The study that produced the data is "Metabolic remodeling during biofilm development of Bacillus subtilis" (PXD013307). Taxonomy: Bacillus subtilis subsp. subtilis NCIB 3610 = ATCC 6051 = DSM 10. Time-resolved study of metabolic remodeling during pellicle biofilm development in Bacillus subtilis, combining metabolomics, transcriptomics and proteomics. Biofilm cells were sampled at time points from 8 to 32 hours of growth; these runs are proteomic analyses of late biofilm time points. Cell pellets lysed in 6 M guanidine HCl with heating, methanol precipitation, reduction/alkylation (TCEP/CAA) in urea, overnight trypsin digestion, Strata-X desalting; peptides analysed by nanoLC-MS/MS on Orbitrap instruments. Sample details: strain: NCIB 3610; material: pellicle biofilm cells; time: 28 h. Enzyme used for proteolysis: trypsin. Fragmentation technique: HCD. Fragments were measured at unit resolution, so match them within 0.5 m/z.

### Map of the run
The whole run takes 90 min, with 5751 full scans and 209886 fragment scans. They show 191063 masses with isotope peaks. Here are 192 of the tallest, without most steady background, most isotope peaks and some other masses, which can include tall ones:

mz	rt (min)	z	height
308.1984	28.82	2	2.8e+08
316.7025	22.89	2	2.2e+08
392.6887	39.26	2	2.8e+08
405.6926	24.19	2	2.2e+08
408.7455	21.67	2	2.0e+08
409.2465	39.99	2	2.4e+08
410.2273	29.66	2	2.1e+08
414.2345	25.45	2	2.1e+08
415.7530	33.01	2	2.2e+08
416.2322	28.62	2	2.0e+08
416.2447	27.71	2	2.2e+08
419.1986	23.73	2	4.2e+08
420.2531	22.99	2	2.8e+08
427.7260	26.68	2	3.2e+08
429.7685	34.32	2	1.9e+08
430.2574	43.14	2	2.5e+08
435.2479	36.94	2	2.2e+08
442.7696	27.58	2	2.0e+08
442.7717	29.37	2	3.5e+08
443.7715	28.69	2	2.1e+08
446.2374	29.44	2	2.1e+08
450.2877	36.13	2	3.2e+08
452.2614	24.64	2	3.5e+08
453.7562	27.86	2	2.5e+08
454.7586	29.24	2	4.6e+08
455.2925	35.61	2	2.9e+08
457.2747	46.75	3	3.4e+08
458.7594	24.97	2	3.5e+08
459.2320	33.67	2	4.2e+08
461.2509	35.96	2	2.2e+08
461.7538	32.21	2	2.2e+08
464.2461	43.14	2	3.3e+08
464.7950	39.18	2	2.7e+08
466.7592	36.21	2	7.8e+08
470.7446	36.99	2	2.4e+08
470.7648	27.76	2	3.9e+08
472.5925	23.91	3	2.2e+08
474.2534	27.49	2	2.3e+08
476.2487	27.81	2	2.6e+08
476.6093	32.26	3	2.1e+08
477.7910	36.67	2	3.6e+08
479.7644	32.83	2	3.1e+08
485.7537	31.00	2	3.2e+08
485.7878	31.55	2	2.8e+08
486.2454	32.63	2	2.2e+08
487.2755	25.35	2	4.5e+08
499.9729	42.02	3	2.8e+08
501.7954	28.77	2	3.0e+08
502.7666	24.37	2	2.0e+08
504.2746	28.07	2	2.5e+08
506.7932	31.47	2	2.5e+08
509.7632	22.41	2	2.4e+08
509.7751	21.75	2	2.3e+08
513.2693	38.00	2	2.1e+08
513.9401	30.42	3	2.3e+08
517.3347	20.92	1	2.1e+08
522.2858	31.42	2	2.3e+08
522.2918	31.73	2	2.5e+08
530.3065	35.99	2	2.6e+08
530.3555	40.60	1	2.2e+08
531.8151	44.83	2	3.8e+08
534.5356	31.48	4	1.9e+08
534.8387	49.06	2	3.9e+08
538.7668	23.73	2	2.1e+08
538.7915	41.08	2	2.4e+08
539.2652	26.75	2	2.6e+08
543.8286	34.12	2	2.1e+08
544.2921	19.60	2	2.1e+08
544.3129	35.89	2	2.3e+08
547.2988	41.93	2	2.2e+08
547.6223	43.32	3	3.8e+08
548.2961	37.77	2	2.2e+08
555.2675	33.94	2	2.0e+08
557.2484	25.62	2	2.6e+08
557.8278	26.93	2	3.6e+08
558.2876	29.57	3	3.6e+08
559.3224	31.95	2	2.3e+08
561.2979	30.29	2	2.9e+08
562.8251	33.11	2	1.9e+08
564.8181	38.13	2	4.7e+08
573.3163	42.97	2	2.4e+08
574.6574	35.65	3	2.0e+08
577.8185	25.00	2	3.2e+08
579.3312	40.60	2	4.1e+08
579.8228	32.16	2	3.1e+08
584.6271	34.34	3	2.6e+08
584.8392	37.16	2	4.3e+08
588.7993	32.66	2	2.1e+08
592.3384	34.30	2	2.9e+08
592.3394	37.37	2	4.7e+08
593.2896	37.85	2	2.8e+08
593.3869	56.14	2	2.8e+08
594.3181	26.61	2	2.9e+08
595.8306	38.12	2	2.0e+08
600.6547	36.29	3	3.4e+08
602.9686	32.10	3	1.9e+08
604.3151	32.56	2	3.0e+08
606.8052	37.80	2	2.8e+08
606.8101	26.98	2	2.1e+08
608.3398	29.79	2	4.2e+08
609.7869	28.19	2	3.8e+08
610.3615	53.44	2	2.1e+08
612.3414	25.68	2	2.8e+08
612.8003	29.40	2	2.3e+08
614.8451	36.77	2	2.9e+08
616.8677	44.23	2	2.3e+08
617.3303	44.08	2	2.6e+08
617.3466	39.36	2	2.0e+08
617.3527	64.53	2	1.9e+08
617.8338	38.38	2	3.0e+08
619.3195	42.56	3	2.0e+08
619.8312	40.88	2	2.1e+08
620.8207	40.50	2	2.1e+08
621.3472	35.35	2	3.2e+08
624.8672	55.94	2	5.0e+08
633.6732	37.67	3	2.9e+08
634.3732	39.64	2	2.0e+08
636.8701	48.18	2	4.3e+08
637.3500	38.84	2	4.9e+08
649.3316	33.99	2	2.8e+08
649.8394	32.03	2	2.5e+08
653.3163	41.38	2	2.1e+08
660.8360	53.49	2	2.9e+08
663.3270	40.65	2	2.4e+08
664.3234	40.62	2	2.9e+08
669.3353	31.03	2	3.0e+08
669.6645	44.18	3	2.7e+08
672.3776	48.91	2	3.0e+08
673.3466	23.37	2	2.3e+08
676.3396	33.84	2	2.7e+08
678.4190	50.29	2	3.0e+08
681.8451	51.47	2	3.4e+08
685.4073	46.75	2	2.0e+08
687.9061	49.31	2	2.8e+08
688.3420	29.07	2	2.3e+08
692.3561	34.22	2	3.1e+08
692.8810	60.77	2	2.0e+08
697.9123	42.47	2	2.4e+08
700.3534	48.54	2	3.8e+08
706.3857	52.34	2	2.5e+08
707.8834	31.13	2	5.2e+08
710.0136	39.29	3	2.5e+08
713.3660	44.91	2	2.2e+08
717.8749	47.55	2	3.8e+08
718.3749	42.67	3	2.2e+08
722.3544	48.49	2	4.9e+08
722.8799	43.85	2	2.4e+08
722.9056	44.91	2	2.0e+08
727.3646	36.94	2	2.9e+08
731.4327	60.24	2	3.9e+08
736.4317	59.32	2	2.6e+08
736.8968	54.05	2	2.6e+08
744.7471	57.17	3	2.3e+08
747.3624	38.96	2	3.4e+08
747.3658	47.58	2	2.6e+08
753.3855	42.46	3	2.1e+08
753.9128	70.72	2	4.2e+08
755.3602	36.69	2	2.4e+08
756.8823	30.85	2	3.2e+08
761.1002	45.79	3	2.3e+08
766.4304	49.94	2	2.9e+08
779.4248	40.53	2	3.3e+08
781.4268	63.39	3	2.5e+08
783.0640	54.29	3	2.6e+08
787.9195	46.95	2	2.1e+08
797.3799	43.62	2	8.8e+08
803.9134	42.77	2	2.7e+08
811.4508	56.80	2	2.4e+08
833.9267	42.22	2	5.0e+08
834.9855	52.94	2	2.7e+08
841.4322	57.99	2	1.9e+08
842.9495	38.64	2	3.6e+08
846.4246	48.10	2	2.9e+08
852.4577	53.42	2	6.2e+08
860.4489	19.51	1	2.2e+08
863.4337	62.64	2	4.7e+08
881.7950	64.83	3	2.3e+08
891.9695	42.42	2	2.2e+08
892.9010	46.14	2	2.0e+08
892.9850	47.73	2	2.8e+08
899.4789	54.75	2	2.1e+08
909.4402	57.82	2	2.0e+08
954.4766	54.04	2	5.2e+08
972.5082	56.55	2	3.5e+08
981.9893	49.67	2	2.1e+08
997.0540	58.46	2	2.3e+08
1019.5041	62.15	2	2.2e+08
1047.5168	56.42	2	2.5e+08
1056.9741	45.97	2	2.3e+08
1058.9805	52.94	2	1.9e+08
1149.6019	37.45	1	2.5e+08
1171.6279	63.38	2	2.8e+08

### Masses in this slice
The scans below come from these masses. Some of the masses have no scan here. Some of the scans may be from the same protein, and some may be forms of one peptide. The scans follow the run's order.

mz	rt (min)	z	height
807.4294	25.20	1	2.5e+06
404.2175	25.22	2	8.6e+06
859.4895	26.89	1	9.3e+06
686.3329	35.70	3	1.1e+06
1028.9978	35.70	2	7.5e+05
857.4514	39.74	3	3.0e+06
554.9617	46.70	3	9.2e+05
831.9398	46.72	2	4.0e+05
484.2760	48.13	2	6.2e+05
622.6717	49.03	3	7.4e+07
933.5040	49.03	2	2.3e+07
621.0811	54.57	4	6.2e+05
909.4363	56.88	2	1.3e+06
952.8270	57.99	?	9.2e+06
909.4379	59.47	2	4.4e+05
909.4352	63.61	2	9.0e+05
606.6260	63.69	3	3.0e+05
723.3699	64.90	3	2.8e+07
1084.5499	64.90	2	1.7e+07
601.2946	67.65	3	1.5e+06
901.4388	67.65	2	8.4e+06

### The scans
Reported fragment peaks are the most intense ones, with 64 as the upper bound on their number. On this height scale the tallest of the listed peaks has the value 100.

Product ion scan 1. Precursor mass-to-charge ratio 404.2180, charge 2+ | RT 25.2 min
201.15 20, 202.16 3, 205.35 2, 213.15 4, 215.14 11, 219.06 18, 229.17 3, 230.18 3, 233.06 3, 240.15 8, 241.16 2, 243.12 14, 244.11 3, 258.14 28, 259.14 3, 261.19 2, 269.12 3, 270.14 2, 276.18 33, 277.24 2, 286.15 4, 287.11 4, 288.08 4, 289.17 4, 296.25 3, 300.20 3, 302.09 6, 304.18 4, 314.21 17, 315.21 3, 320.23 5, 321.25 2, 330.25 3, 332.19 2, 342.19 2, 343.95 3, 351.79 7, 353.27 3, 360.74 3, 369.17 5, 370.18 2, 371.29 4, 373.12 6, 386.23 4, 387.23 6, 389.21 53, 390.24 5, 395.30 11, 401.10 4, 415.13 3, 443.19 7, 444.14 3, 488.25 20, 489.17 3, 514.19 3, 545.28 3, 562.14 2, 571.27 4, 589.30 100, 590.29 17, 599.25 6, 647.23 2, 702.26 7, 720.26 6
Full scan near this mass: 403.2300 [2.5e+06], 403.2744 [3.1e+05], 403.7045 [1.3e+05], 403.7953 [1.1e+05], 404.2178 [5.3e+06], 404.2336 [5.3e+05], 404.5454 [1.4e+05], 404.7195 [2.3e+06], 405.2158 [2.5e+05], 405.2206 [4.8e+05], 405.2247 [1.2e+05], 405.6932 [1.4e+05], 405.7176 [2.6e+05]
Peak identities:
- y2 +EK, 276.18
- y3 +L, 389.21
- y4 +V, 488.25
- y5 +T, 589.30
- b2 +SM, 219.06
- y2-H2O, 258.14
- b2-H2O, 201.15
- b3-H2O, 302.09
- parent-H2O 2+, 395.30
- y3 iso1, 390.24
- y4 iso1, 489.17
- y5 iso1, 590.29
Rank 1: SMTVLEK
Est. probability: 0.99
From: Signal recognition particle protein (ffh, P37105)

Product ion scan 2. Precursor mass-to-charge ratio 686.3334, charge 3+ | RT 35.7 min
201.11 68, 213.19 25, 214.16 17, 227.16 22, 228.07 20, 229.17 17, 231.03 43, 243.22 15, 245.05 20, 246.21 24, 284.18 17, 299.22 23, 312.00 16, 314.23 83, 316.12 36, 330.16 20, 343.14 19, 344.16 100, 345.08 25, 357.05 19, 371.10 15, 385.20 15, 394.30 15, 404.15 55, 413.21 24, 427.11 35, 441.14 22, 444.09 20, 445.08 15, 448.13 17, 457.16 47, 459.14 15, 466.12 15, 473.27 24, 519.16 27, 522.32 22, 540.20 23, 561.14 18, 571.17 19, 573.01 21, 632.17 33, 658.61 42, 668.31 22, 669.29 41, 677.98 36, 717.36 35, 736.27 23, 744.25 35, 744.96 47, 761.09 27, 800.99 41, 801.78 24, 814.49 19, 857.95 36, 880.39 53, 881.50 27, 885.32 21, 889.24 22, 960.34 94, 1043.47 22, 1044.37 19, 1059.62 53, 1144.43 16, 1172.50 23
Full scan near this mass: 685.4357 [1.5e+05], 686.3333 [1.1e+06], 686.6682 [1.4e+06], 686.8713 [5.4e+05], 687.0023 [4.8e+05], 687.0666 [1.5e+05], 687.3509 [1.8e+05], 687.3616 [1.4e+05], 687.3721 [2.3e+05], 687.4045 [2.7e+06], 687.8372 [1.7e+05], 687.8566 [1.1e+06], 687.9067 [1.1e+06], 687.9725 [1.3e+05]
Peak identities:
- y3 +TQR, 404.15
- y4 +D, 519.16
- y5 +K[+70.0419], 717.36
- y6 +Y, 880.39
- y7 +Y, 1043.47
- y7 2+, 522.32
- y8 +T, 1144.43
- y8 2+, 573.01
- y10 2+ +GN, 658.61
- y12 2+ +DG, 744.25
- y13 2+ +I, 800.99
- b2 +DD, 231.03
- b3 +I, 344.16
- b9-H2O 2+, 448.13
- a3, 316.12
- b4 or b9 2+, 457.16
- y6 iso1, 881.50
Rank 1: DDILIDGGNTYYK[+70.0419]DTQR
Est. probability: 0.85
Could also be: other [0.15]
From: 6-phosphogluconate dehydrogenase, NADP(+)-dependent, decarboxylating (gndA, P80859)

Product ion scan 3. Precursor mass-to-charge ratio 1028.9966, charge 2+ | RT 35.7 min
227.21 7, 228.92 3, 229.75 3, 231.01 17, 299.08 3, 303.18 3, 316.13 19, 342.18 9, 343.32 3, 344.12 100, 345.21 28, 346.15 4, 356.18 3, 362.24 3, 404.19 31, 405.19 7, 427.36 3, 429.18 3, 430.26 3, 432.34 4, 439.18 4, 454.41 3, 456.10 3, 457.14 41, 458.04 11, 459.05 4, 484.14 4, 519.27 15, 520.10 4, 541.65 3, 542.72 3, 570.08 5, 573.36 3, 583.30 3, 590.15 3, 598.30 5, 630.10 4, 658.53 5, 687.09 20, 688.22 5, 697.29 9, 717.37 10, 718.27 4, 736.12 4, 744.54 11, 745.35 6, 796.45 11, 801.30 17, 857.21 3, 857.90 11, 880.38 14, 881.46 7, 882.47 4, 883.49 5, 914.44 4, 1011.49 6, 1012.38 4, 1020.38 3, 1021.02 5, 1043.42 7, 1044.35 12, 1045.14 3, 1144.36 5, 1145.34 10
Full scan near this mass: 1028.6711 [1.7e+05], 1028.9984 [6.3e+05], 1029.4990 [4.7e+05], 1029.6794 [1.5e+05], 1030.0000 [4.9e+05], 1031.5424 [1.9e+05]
The same neutral mass as scan 2, at another charge and at about the same time. Recurring here: scan 2's b3, y3, y4, y5, y6, y7, y12 2+ and y13 2+.
Peak identities:
- y2 +QR, 303.18
- y3 +T, 404.19
- y4 +D, 519.27
- y5 +K[+70.0419], 717.37
- y6 +Y, 880.38
- y7 +Y, 1043.42
- y11 2+, 687.09
- y12 2+ +D, 744.54
- y13 2+ +I, 801.30
- y14 2+ +L, 857.90
- b2 +DD, 231.01
- b3 +I, 344.12
- b4 +L, 457.14
- b4-H2O, 439.18
- a3, 316.13
- a4, 429.18
- y3 iso1, 405.19
- b4 iso1, 458.04
- y4 iso1, 520.10
- y5 iso1, 718.27
- y6 iso1, 881.46
Rank 1: DDILIDGGNTYYK[+70.0419]DTQR
Est. probability: 0.90
From: 6-phosphogluconate dehydrogenase, NADP(+)-dependent, decarboxylating (gndA, P80859)

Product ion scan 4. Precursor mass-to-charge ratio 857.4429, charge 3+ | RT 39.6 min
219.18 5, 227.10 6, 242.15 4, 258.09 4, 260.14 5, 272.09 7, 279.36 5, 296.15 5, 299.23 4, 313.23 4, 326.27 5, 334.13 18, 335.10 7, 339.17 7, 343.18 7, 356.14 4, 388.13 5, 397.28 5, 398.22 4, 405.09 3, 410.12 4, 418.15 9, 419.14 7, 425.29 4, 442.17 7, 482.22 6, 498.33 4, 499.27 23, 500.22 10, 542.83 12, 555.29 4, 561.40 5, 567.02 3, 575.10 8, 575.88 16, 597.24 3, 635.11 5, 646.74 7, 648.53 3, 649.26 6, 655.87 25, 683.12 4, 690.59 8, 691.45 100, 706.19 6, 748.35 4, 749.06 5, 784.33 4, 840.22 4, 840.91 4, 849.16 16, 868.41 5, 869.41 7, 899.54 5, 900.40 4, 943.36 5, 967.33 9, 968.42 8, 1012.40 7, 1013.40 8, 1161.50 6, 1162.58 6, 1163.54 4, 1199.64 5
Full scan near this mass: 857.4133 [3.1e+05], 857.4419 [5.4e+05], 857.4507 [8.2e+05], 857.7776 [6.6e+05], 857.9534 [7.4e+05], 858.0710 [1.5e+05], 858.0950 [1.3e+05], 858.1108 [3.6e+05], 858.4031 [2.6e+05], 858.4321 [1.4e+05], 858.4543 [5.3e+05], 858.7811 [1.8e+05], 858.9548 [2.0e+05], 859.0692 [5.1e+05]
Peak identities:
- y2 +LK, 260.14
- y4 +GA, 388.13
- y13, 1161.50
- b3 +NK[+70.0419]E, 442.17
- b4 +L, 555.29
- b9, 1012.40
- b14 2+, 784.33
- y2-H2O, 242.15
- y5-H2O, 499.27
- b2-NH3, 296.15
- y5-H2O iso1, 500.22
- y13 iso1, 1162.58
Rank 1: NK[+70.0419]ELAESGIHFIGTGVSGGEEGALK
Est. probability: 0.85
Could also be: other [0.15]
From: 6-phosphogluconate dehydrogenase, NADP(+)-dependent, decarboxylating (gndA, P80859)

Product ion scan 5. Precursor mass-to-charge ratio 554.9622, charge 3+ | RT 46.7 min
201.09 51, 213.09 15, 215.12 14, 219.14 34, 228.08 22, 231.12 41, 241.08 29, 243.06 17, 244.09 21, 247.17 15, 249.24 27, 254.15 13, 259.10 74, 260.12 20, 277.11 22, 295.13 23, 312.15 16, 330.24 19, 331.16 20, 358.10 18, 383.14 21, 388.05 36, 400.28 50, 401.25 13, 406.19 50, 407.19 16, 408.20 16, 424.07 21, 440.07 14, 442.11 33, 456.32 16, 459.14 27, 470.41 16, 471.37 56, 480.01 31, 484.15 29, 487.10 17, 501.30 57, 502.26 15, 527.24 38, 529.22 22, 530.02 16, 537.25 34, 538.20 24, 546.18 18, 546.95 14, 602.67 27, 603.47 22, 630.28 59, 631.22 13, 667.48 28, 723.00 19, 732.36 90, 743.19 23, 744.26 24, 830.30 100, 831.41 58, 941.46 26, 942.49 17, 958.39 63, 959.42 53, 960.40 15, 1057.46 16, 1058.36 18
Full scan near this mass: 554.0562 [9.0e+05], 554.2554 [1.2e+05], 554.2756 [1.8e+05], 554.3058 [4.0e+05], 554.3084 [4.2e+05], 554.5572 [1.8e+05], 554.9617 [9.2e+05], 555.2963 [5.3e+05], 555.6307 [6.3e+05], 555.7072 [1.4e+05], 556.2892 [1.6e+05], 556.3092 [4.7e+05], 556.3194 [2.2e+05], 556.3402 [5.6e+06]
Peak identities:
- y3 +PRK, 400.28
- y4 +T, 501.30
- y5 +E, 630.28
- y7 +SL, 830.30
- y8 +Q, 958.39
- y8 2+, 480.01
- y9 +V, 1057.46
- y9 2+, 529.22
- y10 2+ +F, 602.67
- y11 2+ +E, 667.48
- y12 2+ +E, 732.36
- b2 +SI, 201.09
- b3 +E, 330.24
- b4 +E, 459.14
- y3-NH3, 383.14
- y8-NH3, 941.46
- y12-H2O 2+, 723.00
- b3-H2O, 312.15
- b7-H2O 2+, 408.20
- y3 iso1, 401.25
- y4 iso1, 502.26
- y5 iso1, 631.22
- y7 iso1, 831.41
- y8-NH3 iso1, 942.49
Rank 1: SIEEFVQSLETPRK
Est. probability: 0.99
From: 6-phosphogluconate dehydrogenase, NADP(+)-dependent, decarboxylating (gndA, P80859)

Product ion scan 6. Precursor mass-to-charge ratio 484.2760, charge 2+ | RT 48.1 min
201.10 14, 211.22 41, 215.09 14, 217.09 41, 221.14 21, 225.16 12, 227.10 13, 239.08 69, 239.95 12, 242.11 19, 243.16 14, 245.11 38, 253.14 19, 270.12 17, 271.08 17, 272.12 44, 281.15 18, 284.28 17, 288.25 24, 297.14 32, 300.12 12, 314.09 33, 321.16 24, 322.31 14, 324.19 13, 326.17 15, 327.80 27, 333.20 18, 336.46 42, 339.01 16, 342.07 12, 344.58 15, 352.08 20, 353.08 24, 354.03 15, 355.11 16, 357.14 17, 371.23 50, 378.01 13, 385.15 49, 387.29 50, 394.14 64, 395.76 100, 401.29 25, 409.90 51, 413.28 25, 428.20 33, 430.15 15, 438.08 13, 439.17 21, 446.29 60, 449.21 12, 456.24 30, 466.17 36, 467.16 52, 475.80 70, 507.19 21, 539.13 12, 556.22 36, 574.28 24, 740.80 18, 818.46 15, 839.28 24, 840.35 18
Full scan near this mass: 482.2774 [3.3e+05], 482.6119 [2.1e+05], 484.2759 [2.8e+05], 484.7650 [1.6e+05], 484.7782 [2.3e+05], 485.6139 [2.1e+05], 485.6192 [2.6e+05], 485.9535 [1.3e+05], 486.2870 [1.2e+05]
Peak identities:
- y2 +FM, 297.14
- y3 +P, 394.14
- y4 +L, 507.19
- y7 +GFK, 839.28
- b3 +KGF, 333.20
- b5 +KL, 574.28
- b7 +PF, 818.46
- b7 2+, 409.90
Rank 1: KGFKLPFM
Est. probability: 0.99
From: Signal recognition particle protein (ffh, P37105)

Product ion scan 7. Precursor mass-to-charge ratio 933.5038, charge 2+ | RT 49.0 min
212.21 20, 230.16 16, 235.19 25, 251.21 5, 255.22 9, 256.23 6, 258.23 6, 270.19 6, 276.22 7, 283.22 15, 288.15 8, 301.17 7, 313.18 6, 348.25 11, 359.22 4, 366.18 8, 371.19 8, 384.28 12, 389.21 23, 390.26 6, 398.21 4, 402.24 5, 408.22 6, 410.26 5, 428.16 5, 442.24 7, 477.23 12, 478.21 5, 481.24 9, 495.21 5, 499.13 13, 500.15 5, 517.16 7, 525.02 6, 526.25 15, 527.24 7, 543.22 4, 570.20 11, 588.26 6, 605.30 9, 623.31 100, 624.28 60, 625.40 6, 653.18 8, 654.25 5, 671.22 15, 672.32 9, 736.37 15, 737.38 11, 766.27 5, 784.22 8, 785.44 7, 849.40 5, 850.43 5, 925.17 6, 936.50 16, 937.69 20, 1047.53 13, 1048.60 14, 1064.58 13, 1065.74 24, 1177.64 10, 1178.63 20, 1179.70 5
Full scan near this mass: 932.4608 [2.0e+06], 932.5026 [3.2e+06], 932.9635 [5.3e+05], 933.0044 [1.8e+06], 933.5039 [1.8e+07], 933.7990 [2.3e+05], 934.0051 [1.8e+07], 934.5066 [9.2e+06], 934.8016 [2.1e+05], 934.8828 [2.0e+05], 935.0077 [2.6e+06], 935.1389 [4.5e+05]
Peak identities:
- y2 +EK, 276.22
- y3 +L, 389.21
- y4 +H, 526.25
- y5 +P, 623.31
- y6 +L, 736.37
- y7 +L, 849.40
- y8 +S, 936.50
- y9 +Q, 1064.58
- y10 +I, 1177.64
- b3 +AGT, 230.16
- b4 +A, 301.17
- b5 +T, 402.24
- b6 +D, 517.16
- b7 +A, 588.26
- y3-H2O, 371.19
- y5-H2O, 605.30
- y9-NH3, 1047.53
- b3-H2O, 212.21
- b4-H2O, 283.22
- b5-H2O, 384.28
- b6-H2O, 499.13
- b7-H2O, 570.20
- b8-H2O, 671.22
- y3 iso1, 390.26
- y4 iso1, 527.24
Rank 1: AGTATDATIQSLLPHLEK
Est. probability: 0.99
From: 6-phosphogluconate dehydrogenase, NADP(+)-dependent, decarboxylating (gndA, P80859)

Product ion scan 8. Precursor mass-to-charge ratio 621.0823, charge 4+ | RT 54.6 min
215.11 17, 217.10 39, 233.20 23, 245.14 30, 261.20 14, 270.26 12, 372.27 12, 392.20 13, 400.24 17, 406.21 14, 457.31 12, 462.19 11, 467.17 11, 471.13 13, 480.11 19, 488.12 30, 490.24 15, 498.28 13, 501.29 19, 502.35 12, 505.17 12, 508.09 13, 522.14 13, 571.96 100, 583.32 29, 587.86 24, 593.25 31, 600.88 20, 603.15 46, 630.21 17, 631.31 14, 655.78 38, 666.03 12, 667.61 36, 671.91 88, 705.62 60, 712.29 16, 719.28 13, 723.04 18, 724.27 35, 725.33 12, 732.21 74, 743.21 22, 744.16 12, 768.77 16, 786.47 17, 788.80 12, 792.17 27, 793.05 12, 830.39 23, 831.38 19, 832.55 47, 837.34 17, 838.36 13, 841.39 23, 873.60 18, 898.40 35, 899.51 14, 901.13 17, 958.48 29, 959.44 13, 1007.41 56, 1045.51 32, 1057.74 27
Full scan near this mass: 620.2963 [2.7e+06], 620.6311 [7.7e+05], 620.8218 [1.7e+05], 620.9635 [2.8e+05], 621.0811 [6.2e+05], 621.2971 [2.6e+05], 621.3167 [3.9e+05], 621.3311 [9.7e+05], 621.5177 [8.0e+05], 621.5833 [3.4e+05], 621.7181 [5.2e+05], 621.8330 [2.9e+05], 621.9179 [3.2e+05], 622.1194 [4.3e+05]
Compared with scan 5, this peptide measures about 818.44 Da heavier. Shared peaks include that scan's y3, y4, y5, y7, y8, y9, y11 2+ and y12 2+.
Peak identities:
- y3 +PRK, 400.24
- y4 +T, 501.29
- y5 +E, 630.21
- y6 +L, 743.21
- y6 2+, 372.27
- y7 +S, 830.39
- y8 +Q, 958.48
- y9 +V, 1057.74
- y11 2+ +EF, 667.61
- y12 2+ +E, 732.21
- b5, 498.28
- y6 iso1, 744.16
- y8 iso1, 959.44
Rank 1: GKNVVGTYSIEEFVQSLETPRK
Est. probability: 0.99
From: 6-phosphogluconate dehydrogenase, NADP(+)-dependent, decarboxylating (gndA, P80859)

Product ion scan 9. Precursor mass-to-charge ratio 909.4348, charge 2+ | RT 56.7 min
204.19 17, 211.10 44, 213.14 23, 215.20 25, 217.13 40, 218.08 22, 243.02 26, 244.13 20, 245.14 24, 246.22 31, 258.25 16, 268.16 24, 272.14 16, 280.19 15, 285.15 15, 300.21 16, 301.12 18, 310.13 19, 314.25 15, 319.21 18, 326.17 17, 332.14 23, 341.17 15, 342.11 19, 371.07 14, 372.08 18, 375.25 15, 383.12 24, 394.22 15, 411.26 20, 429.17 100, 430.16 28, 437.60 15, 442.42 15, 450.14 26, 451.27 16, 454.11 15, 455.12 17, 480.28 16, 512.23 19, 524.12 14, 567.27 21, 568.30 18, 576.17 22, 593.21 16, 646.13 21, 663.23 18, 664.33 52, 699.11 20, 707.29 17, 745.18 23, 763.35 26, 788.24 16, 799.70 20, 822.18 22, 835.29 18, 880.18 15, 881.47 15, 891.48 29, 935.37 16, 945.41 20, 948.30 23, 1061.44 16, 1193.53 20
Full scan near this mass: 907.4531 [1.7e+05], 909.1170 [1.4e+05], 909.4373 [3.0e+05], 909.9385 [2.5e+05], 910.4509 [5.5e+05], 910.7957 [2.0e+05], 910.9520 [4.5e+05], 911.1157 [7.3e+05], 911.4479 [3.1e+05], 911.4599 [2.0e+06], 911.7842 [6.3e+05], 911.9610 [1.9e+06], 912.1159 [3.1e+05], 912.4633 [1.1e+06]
Peak identities:
- y2 +GK, 204.19
- y4 +GA, 332.14
- y5 +P, 429.17
- y6 +M[+15.9949], 576.17
- y7 +M, 707.29
- y8 +Q, 835.29
- y9 +L, 948.30
- y10 +L, 1061.44
- b2 +NM, 246.22
- y5-H2O, 411.26
- b4-NH3, 383.12
- a4, 372.08
- y5 iso1, 430.16
Rank 1: NMGPLDELLQMM[+15.9949]PGAGK
Est. probability: 0.85
Could also be: NMGPLDELLQM[+15.9949]MPGAGK [0.10]
From: Signal recognition particle protein (ffh, P37105)

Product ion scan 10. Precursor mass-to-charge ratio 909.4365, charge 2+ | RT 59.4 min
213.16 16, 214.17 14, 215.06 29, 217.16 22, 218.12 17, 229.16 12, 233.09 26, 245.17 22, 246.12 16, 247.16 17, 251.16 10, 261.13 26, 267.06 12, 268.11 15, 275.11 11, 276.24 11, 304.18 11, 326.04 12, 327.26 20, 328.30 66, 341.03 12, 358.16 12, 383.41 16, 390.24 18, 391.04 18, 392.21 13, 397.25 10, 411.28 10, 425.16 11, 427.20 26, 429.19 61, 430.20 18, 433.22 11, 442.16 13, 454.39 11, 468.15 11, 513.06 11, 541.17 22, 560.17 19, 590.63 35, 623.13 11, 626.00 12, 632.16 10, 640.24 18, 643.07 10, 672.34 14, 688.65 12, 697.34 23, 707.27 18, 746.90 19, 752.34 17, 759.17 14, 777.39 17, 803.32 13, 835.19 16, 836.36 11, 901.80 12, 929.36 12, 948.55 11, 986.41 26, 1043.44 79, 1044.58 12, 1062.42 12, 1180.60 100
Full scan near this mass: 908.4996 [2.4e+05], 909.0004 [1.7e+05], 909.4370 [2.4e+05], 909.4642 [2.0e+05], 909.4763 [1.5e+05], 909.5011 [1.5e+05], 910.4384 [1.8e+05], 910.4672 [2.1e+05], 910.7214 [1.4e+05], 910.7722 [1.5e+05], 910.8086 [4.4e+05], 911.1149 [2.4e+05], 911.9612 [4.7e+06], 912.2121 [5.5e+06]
Same precursor as scan 9, but 3 min later. A modification may sit on another residue here, which would move the fragments between the two sites. The peaks in common include that scan's y5, y7, y8 and y9.
Peak identities:
- y5, 429.19
- y6 +M, 560.17
- y7 +M[+15.9949], 707.27
- y8 +Q, 835.19
- y9 +L, 948.55
- b5, 513.06
- y5-H2O, 411.28
- b2-NH3, 229.16
- y3 or a3, 275.11
- y5 iso1, 430.20
- y8 iso1, 836.36
Rank 1: NMGPLDELLQM[+15.9949]MPGAGK
Est. probability: 0.80
Could also be: NMGPLDELLQMM[+15.9949]PGAGK [0.10]
From: Signal recognition particle protein (ffh, P37105)

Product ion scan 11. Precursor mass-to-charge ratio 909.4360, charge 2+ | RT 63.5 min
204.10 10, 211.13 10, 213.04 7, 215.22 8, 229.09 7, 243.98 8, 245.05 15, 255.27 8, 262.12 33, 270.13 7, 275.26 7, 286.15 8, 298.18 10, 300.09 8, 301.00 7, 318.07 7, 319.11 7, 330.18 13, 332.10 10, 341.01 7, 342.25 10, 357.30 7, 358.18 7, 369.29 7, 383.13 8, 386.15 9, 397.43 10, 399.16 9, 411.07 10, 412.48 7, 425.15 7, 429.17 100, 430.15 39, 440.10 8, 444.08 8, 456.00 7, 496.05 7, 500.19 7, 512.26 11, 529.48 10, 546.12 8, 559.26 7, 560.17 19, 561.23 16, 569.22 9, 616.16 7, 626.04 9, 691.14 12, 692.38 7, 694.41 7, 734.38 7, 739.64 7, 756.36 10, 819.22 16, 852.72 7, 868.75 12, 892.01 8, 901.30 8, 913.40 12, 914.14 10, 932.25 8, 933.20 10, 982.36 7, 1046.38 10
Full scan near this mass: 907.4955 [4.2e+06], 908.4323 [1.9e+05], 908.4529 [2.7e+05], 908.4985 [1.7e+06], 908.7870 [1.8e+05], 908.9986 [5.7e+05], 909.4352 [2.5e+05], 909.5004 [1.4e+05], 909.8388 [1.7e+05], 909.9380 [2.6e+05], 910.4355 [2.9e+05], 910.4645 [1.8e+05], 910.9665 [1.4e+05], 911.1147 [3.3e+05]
Same precursor as scan 9, but 7 min later. A modification may sit on another residue here, which would move the fragments between the two sites. Shared peaks include scan 9's y2, y4 and y5.
Peak identities:
- y2 +GK, 204.10
- y3 +A, 275.26
- y4 +G, 332.10
- y5 +P, 429.17
- y6 +M, 560.17
- y7 +M, 691.14
- y8 +Q, 819.22
- y9 +L, 932.25
- b2 +NM[+15.9949], 262.12
- b3 +G, 319.11
- y5-H2O, 411.07
- b2-H2O, 243.98
- b2-NH3, 245.05
- b4-NH3, 399.16
- b5-NH3, 512.26
- b6-H2O, 626.04
- b7-NH3, 756.36
- b9-NH3, 982.36
- a6, 616.16
- y5 iso1, 430.15
Rank 1: NM[+15.9949]GPLDELLQMMPGAGK
Est. probability: 0.99
From: Signal recognition particle protein (ffh, P37105)

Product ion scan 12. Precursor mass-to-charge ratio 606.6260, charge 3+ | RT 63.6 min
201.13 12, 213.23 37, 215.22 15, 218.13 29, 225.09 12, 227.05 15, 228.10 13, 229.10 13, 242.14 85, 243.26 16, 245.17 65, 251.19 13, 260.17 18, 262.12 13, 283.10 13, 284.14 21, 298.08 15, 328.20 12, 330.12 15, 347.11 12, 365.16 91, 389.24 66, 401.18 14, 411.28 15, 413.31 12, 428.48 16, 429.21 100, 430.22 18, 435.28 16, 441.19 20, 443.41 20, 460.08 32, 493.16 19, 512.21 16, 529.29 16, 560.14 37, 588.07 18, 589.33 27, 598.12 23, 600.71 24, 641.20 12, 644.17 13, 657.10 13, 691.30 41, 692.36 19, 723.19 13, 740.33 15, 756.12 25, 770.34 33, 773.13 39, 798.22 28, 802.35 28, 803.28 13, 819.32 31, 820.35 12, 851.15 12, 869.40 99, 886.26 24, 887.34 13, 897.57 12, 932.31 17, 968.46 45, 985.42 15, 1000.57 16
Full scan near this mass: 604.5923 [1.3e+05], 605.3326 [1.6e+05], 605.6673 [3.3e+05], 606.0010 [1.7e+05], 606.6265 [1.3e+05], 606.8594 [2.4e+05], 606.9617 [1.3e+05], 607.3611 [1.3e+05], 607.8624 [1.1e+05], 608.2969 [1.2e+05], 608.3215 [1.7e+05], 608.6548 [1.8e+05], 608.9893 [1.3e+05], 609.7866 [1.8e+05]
Same neutral mass as scan 11, in a different charge state and at about the same time. Shared peaks include that scan's b2, y5, y6, y7, y8 and y9.
Peak identities:
- y5, 429.21
- y5 2+, 215.22
- y6 +M, 560.14
- y7 +M, 691.30
- y8 +Q, 819.32
- y9 +L, 932.31
- y11 2+ +EL, 588.07
- b2 +NM[+15.9949], 262.12
- b5 +GPL, 529.29
- b6 +D, 644.17
- b7 +E, 773.13
- b8 +L, 886.26
- b5-NH3, 512.21
- parent-H2O 3+, 600.71
- y5 iso1, 430.22
- y7 iso1, 692.36
- y8 iso1, 820.35
- b8 iso1, 887.34
Rank 1: NM[+15.9949]GPLDELLQMMPGAGK
Est. probability: 0.99
From: Signal recognition particle protein (ffh, P37105)

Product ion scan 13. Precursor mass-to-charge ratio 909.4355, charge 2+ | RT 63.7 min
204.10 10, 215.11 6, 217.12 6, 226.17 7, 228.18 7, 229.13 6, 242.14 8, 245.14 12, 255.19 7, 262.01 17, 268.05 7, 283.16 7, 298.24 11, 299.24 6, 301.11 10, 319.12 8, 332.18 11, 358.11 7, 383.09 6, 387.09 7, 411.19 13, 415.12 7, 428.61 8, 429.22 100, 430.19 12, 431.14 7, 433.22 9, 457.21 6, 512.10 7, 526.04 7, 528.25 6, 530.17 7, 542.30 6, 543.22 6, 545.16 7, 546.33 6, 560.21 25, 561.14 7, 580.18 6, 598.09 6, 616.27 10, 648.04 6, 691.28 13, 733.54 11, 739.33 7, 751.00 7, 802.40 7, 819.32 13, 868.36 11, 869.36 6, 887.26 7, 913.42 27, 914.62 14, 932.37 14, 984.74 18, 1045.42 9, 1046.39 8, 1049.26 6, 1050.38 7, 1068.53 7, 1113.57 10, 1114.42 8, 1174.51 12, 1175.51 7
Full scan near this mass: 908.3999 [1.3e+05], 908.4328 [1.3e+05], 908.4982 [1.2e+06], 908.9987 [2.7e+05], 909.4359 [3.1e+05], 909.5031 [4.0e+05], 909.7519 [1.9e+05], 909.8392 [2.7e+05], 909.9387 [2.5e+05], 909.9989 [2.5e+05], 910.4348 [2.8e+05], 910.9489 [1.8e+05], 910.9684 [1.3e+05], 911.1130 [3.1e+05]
The same neutral mass as scan 12, at another charge and at about the same time. Recurring here: scan 12's b2, y5, y6, y7, y8 and y9.
Peak identities:
- y2 +GK, 204.10
- y4 +GA, 332.18
- y5 +P, 429.22
- y6 +M, 560.21
- y7 +M, 691.28
- y8 +Q, 819.32
- y9 +L, 932.37
- y10 +L, 1045.42
- y11 +E, 1174.51
- b2 +NM[+15.9949], 262.01
- b3 +G, 319.12
- y5-H2O, 411.19
- y6-H2O, 542.30
- b2-NH3, 245.14
- b3-H2O, 301.11
- b5-NH3, 512.10
- b8-H2O, 868.36
- a6, 616.27
- y5 iso1, 430.19
- y6 iso1, 561.14
- y11 iso1, 1175.51
Rank 1: NM[+15.9949]GPLDELLQMMPGAGK
Est. probability: 0.99
From: Signal recognition particle protein (ffh, P37105)

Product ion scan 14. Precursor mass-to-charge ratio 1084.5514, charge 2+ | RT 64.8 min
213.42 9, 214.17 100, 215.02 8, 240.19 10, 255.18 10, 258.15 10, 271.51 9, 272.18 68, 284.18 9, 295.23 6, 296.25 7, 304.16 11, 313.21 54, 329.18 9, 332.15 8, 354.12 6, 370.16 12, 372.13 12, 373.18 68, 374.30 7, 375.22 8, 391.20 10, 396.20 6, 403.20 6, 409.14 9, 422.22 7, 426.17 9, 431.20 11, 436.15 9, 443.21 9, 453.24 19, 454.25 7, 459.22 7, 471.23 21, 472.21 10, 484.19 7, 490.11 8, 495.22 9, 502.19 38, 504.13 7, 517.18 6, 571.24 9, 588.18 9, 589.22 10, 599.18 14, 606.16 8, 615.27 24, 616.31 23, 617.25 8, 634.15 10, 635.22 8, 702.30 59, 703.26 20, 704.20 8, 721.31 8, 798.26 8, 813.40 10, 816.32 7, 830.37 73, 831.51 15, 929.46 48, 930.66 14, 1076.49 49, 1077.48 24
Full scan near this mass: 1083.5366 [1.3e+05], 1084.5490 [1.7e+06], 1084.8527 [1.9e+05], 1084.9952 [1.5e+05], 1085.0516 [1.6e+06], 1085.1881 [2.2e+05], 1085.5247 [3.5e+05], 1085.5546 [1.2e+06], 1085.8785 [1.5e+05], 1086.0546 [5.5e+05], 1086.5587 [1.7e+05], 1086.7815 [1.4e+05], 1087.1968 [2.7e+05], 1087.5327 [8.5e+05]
Peak identities:
- y2 +PR, 272.18
- y3 +T, 373.18
- y4 +E, 502.19
- y5 +L, 615.27
- y6 +S, 702.30
- y7 +Q, 830.37
- y8 +V, 929.46
- y9 +F, 1076.49
- b2 +NV, 214.17
- b3 +V, 313.21
- b4 +G, 370.16
- b5 +T, 471.23
- b6 +Y, 634.15
- b7 +S, 721.31
- y4-H2O, 484.19
- y7-NH3, 813.40
- b3-H2O, 295.23
- b3-NH3, 296.25
- b5-H2O, 453.24
- b8-H2O, 816.32
- a5, 443.21
- y3 iso1, 374.30
- y7 iso1, 831.51
- y8 iso1, 930.66
- y9 iso1, 1077.48
Rank 1: NVVGTYSIEEFVQSLETPR
Est. probability: 0.99
From: 6-phosphogluconate dehydrogenase, NADP(+)-dependent, decarboxylating (gndA, P80859)

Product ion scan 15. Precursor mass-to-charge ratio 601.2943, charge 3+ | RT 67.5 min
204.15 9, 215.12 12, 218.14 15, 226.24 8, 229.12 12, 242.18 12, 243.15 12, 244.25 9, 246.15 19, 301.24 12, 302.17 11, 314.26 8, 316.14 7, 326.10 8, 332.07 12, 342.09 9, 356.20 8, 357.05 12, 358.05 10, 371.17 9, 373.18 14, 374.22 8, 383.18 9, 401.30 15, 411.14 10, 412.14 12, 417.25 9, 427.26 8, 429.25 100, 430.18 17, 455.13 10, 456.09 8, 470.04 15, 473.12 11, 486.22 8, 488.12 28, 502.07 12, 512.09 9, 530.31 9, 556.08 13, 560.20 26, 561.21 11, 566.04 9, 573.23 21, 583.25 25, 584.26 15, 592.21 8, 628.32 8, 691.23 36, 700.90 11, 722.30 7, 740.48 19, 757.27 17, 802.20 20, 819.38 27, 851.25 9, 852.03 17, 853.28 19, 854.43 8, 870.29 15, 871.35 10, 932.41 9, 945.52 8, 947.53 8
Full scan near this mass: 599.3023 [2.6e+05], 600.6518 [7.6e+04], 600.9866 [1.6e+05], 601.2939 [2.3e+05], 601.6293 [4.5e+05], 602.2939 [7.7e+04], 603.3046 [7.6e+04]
Relative to scan 9, this peptide measures about 15.99 Da lighter. Shared peaks include scan 9's b2, y2, y4 and y5. Moved by the same mass: that scan's y6 to 560.20, y7 to 691.23, y8 to 819.38, y9 to 932.41.
Peak identities:
- y2 +GK, 204.15
- y4 +GA, 332.07
- y5 +P, 429.25
- y6 +M, 560.20
- y7 +M, 691.23
- y8 +Q, 819.38
- y9 +L, 932.41
- b2 +NM, 246.15
- b6, 628.32
- b7 +E, 757.27
- b8 +L, 870.29
- y5-H2O, 411.14
- y5-NH3, 412.14
- a2, 218.14
- y5 iso1, 430.18
- y6 iso1, 561.21
- b8 iso1, 871.35
Rank 1: NMGPLDELLQMMPGAGK
Est. probability: 0.99
From: Signal recognition particle protein (ffh, P37105)

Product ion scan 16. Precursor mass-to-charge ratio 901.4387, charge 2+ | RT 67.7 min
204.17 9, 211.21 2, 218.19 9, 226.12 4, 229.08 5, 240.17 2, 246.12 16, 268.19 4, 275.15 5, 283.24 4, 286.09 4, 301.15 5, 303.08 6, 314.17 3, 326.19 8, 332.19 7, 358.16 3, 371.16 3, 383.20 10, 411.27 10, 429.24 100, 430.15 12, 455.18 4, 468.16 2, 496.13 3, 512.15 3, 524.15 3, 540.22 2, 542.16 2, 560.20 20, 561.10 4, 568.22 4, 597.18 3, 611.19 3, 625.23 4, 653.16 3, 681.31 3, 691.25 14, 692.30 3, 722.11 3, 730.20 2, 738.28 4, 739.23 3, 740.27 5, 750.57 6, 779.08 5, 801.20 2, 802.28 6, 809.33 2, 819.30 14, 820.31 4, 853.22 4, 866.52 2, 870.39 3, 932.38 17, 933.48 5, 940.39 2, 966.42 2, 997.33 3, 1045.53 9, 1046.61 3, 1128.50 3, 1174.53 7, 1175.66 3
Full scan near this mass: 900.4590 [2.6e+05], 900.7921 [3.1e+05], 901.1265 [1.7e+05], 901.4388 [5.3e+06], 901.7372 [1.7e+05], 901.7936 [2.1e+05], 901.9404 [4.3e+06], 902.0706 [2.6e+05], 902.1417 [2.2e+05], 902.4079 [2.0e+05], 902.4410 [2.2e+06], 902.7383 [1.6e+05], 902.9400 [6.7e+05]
The same neutral mass as scan 15, at another charge and at about the same time. The peaks in common include that scan's b8, y2, y4, y5, y6, y7, y8 and y9.
Peak identities:
- y2 +GK, 204.17
- y4 +GA, 332.19
- y5 +P, 429.24
- y6 +M, 560.20
- y7 +M, 691.25
- y8 +Q, 819.30
- y9 +L, 932.38
- y10 +L, 1045.53
- y11 +E, 1174.53
- b2 +NM, 246.12
- b3 +G, 303.08
- b8, 870.39
- y4-H2O, 314.17
- y5-H2O, 411.27
- y6-H2O, 542.16
- y8-NH3, 802.28
- b2-NH3, 229.08
- b3-NH3, 286.09
- b4-NH3, 383.20
- b5-NH3, 496.13
- b6-NH3, 611.19
- b7-NH3, 740.27
- b9-NH3, 966.42
- a2, 218.19
- y5 iso1, 430.15
- y6 iso1, 561.10
- y7 iso1, 692.30
- y8 iso1, 820.31
- y9 iso1, 933.48
- y10 iso1, 1046.61
- y11 iso1, 1175.66
Rank 1: NMGPLDELLQMMPGAGK
Est. probability: 0.99
From: Signal recognition particle protein (ffh, P37105)

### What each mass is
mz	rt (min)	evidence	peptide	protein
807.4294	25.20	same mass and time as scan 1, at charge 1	SMTVLEK	ffh
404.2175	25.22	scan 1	SMTVLEK	ffh
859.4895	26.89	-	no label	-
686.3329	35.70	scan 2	DDILIDGGNTYYK[+70.0419]DTQR	gndA
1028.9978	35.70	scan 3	DDILIDGGNTYYK[+70.0419]DTQR	gndA
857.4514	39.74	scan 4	NK[+70.0419]ELAESGIHFIGTGVSGGEEGALK	gndA
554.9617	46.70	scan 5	SIEEFVQSLETPRK	gndA
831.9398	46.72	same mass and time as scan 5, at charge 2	SIEEFVQSLETPRK	gndA
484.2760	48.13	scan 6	KGFKLPFM	ffh
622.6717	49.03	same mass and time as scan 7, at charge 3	AGTATDATIQSLLPHLEK	gndA
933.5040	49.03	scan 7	AGTATDATIQSLLPHLEK	gndA
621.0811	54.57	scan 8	GKNVVGTYSIEEFVQSLETPRK	gndA
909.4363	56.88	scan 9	NMGPLDELLQMM[+15.9949]PGAGK (site uncertain)	ffh
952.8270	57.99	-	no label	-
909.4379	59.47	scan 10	NMGPLDELLQM[+15.9949]MPGAGK (site uncertain)	ffh
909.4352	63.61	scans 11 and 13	NM[+15.9949]GPLDELLQMMPGAGK	ffh
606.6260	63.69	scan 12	NM[+15.9949]GPLDELLQMMPGAGK	ffh
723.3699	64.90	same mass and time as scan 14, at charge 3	NVVGTYSIEEFVQSLETPR	gndA
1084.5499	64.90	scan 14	NVVGTYSIEEFVQSLETPR	gndA
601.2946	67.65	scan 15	NMGPLDELLQMMPGAGK	ffh
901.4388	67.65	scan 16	NMGPLDELLQMMPGAGK	ffh

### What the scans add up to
- Scans 1, 6, 9, 10, 11, 12, 13, 15 and 16: 3 peptides of Signal recognition particle protein (ffh, P37105). These scans cover residues 343-359, 382-388 and 439-446 of its 446 residues.
- Scans 2, 3, 4, 5, 7, 8 and 14: 6 peptides of 6-phosphogluconate dehydrogenase, NADP(+)-dependent, decarboxylating (gndA, P80859). These scans cover residues 48-69, 76-110 and 112-136 of its 469 residues.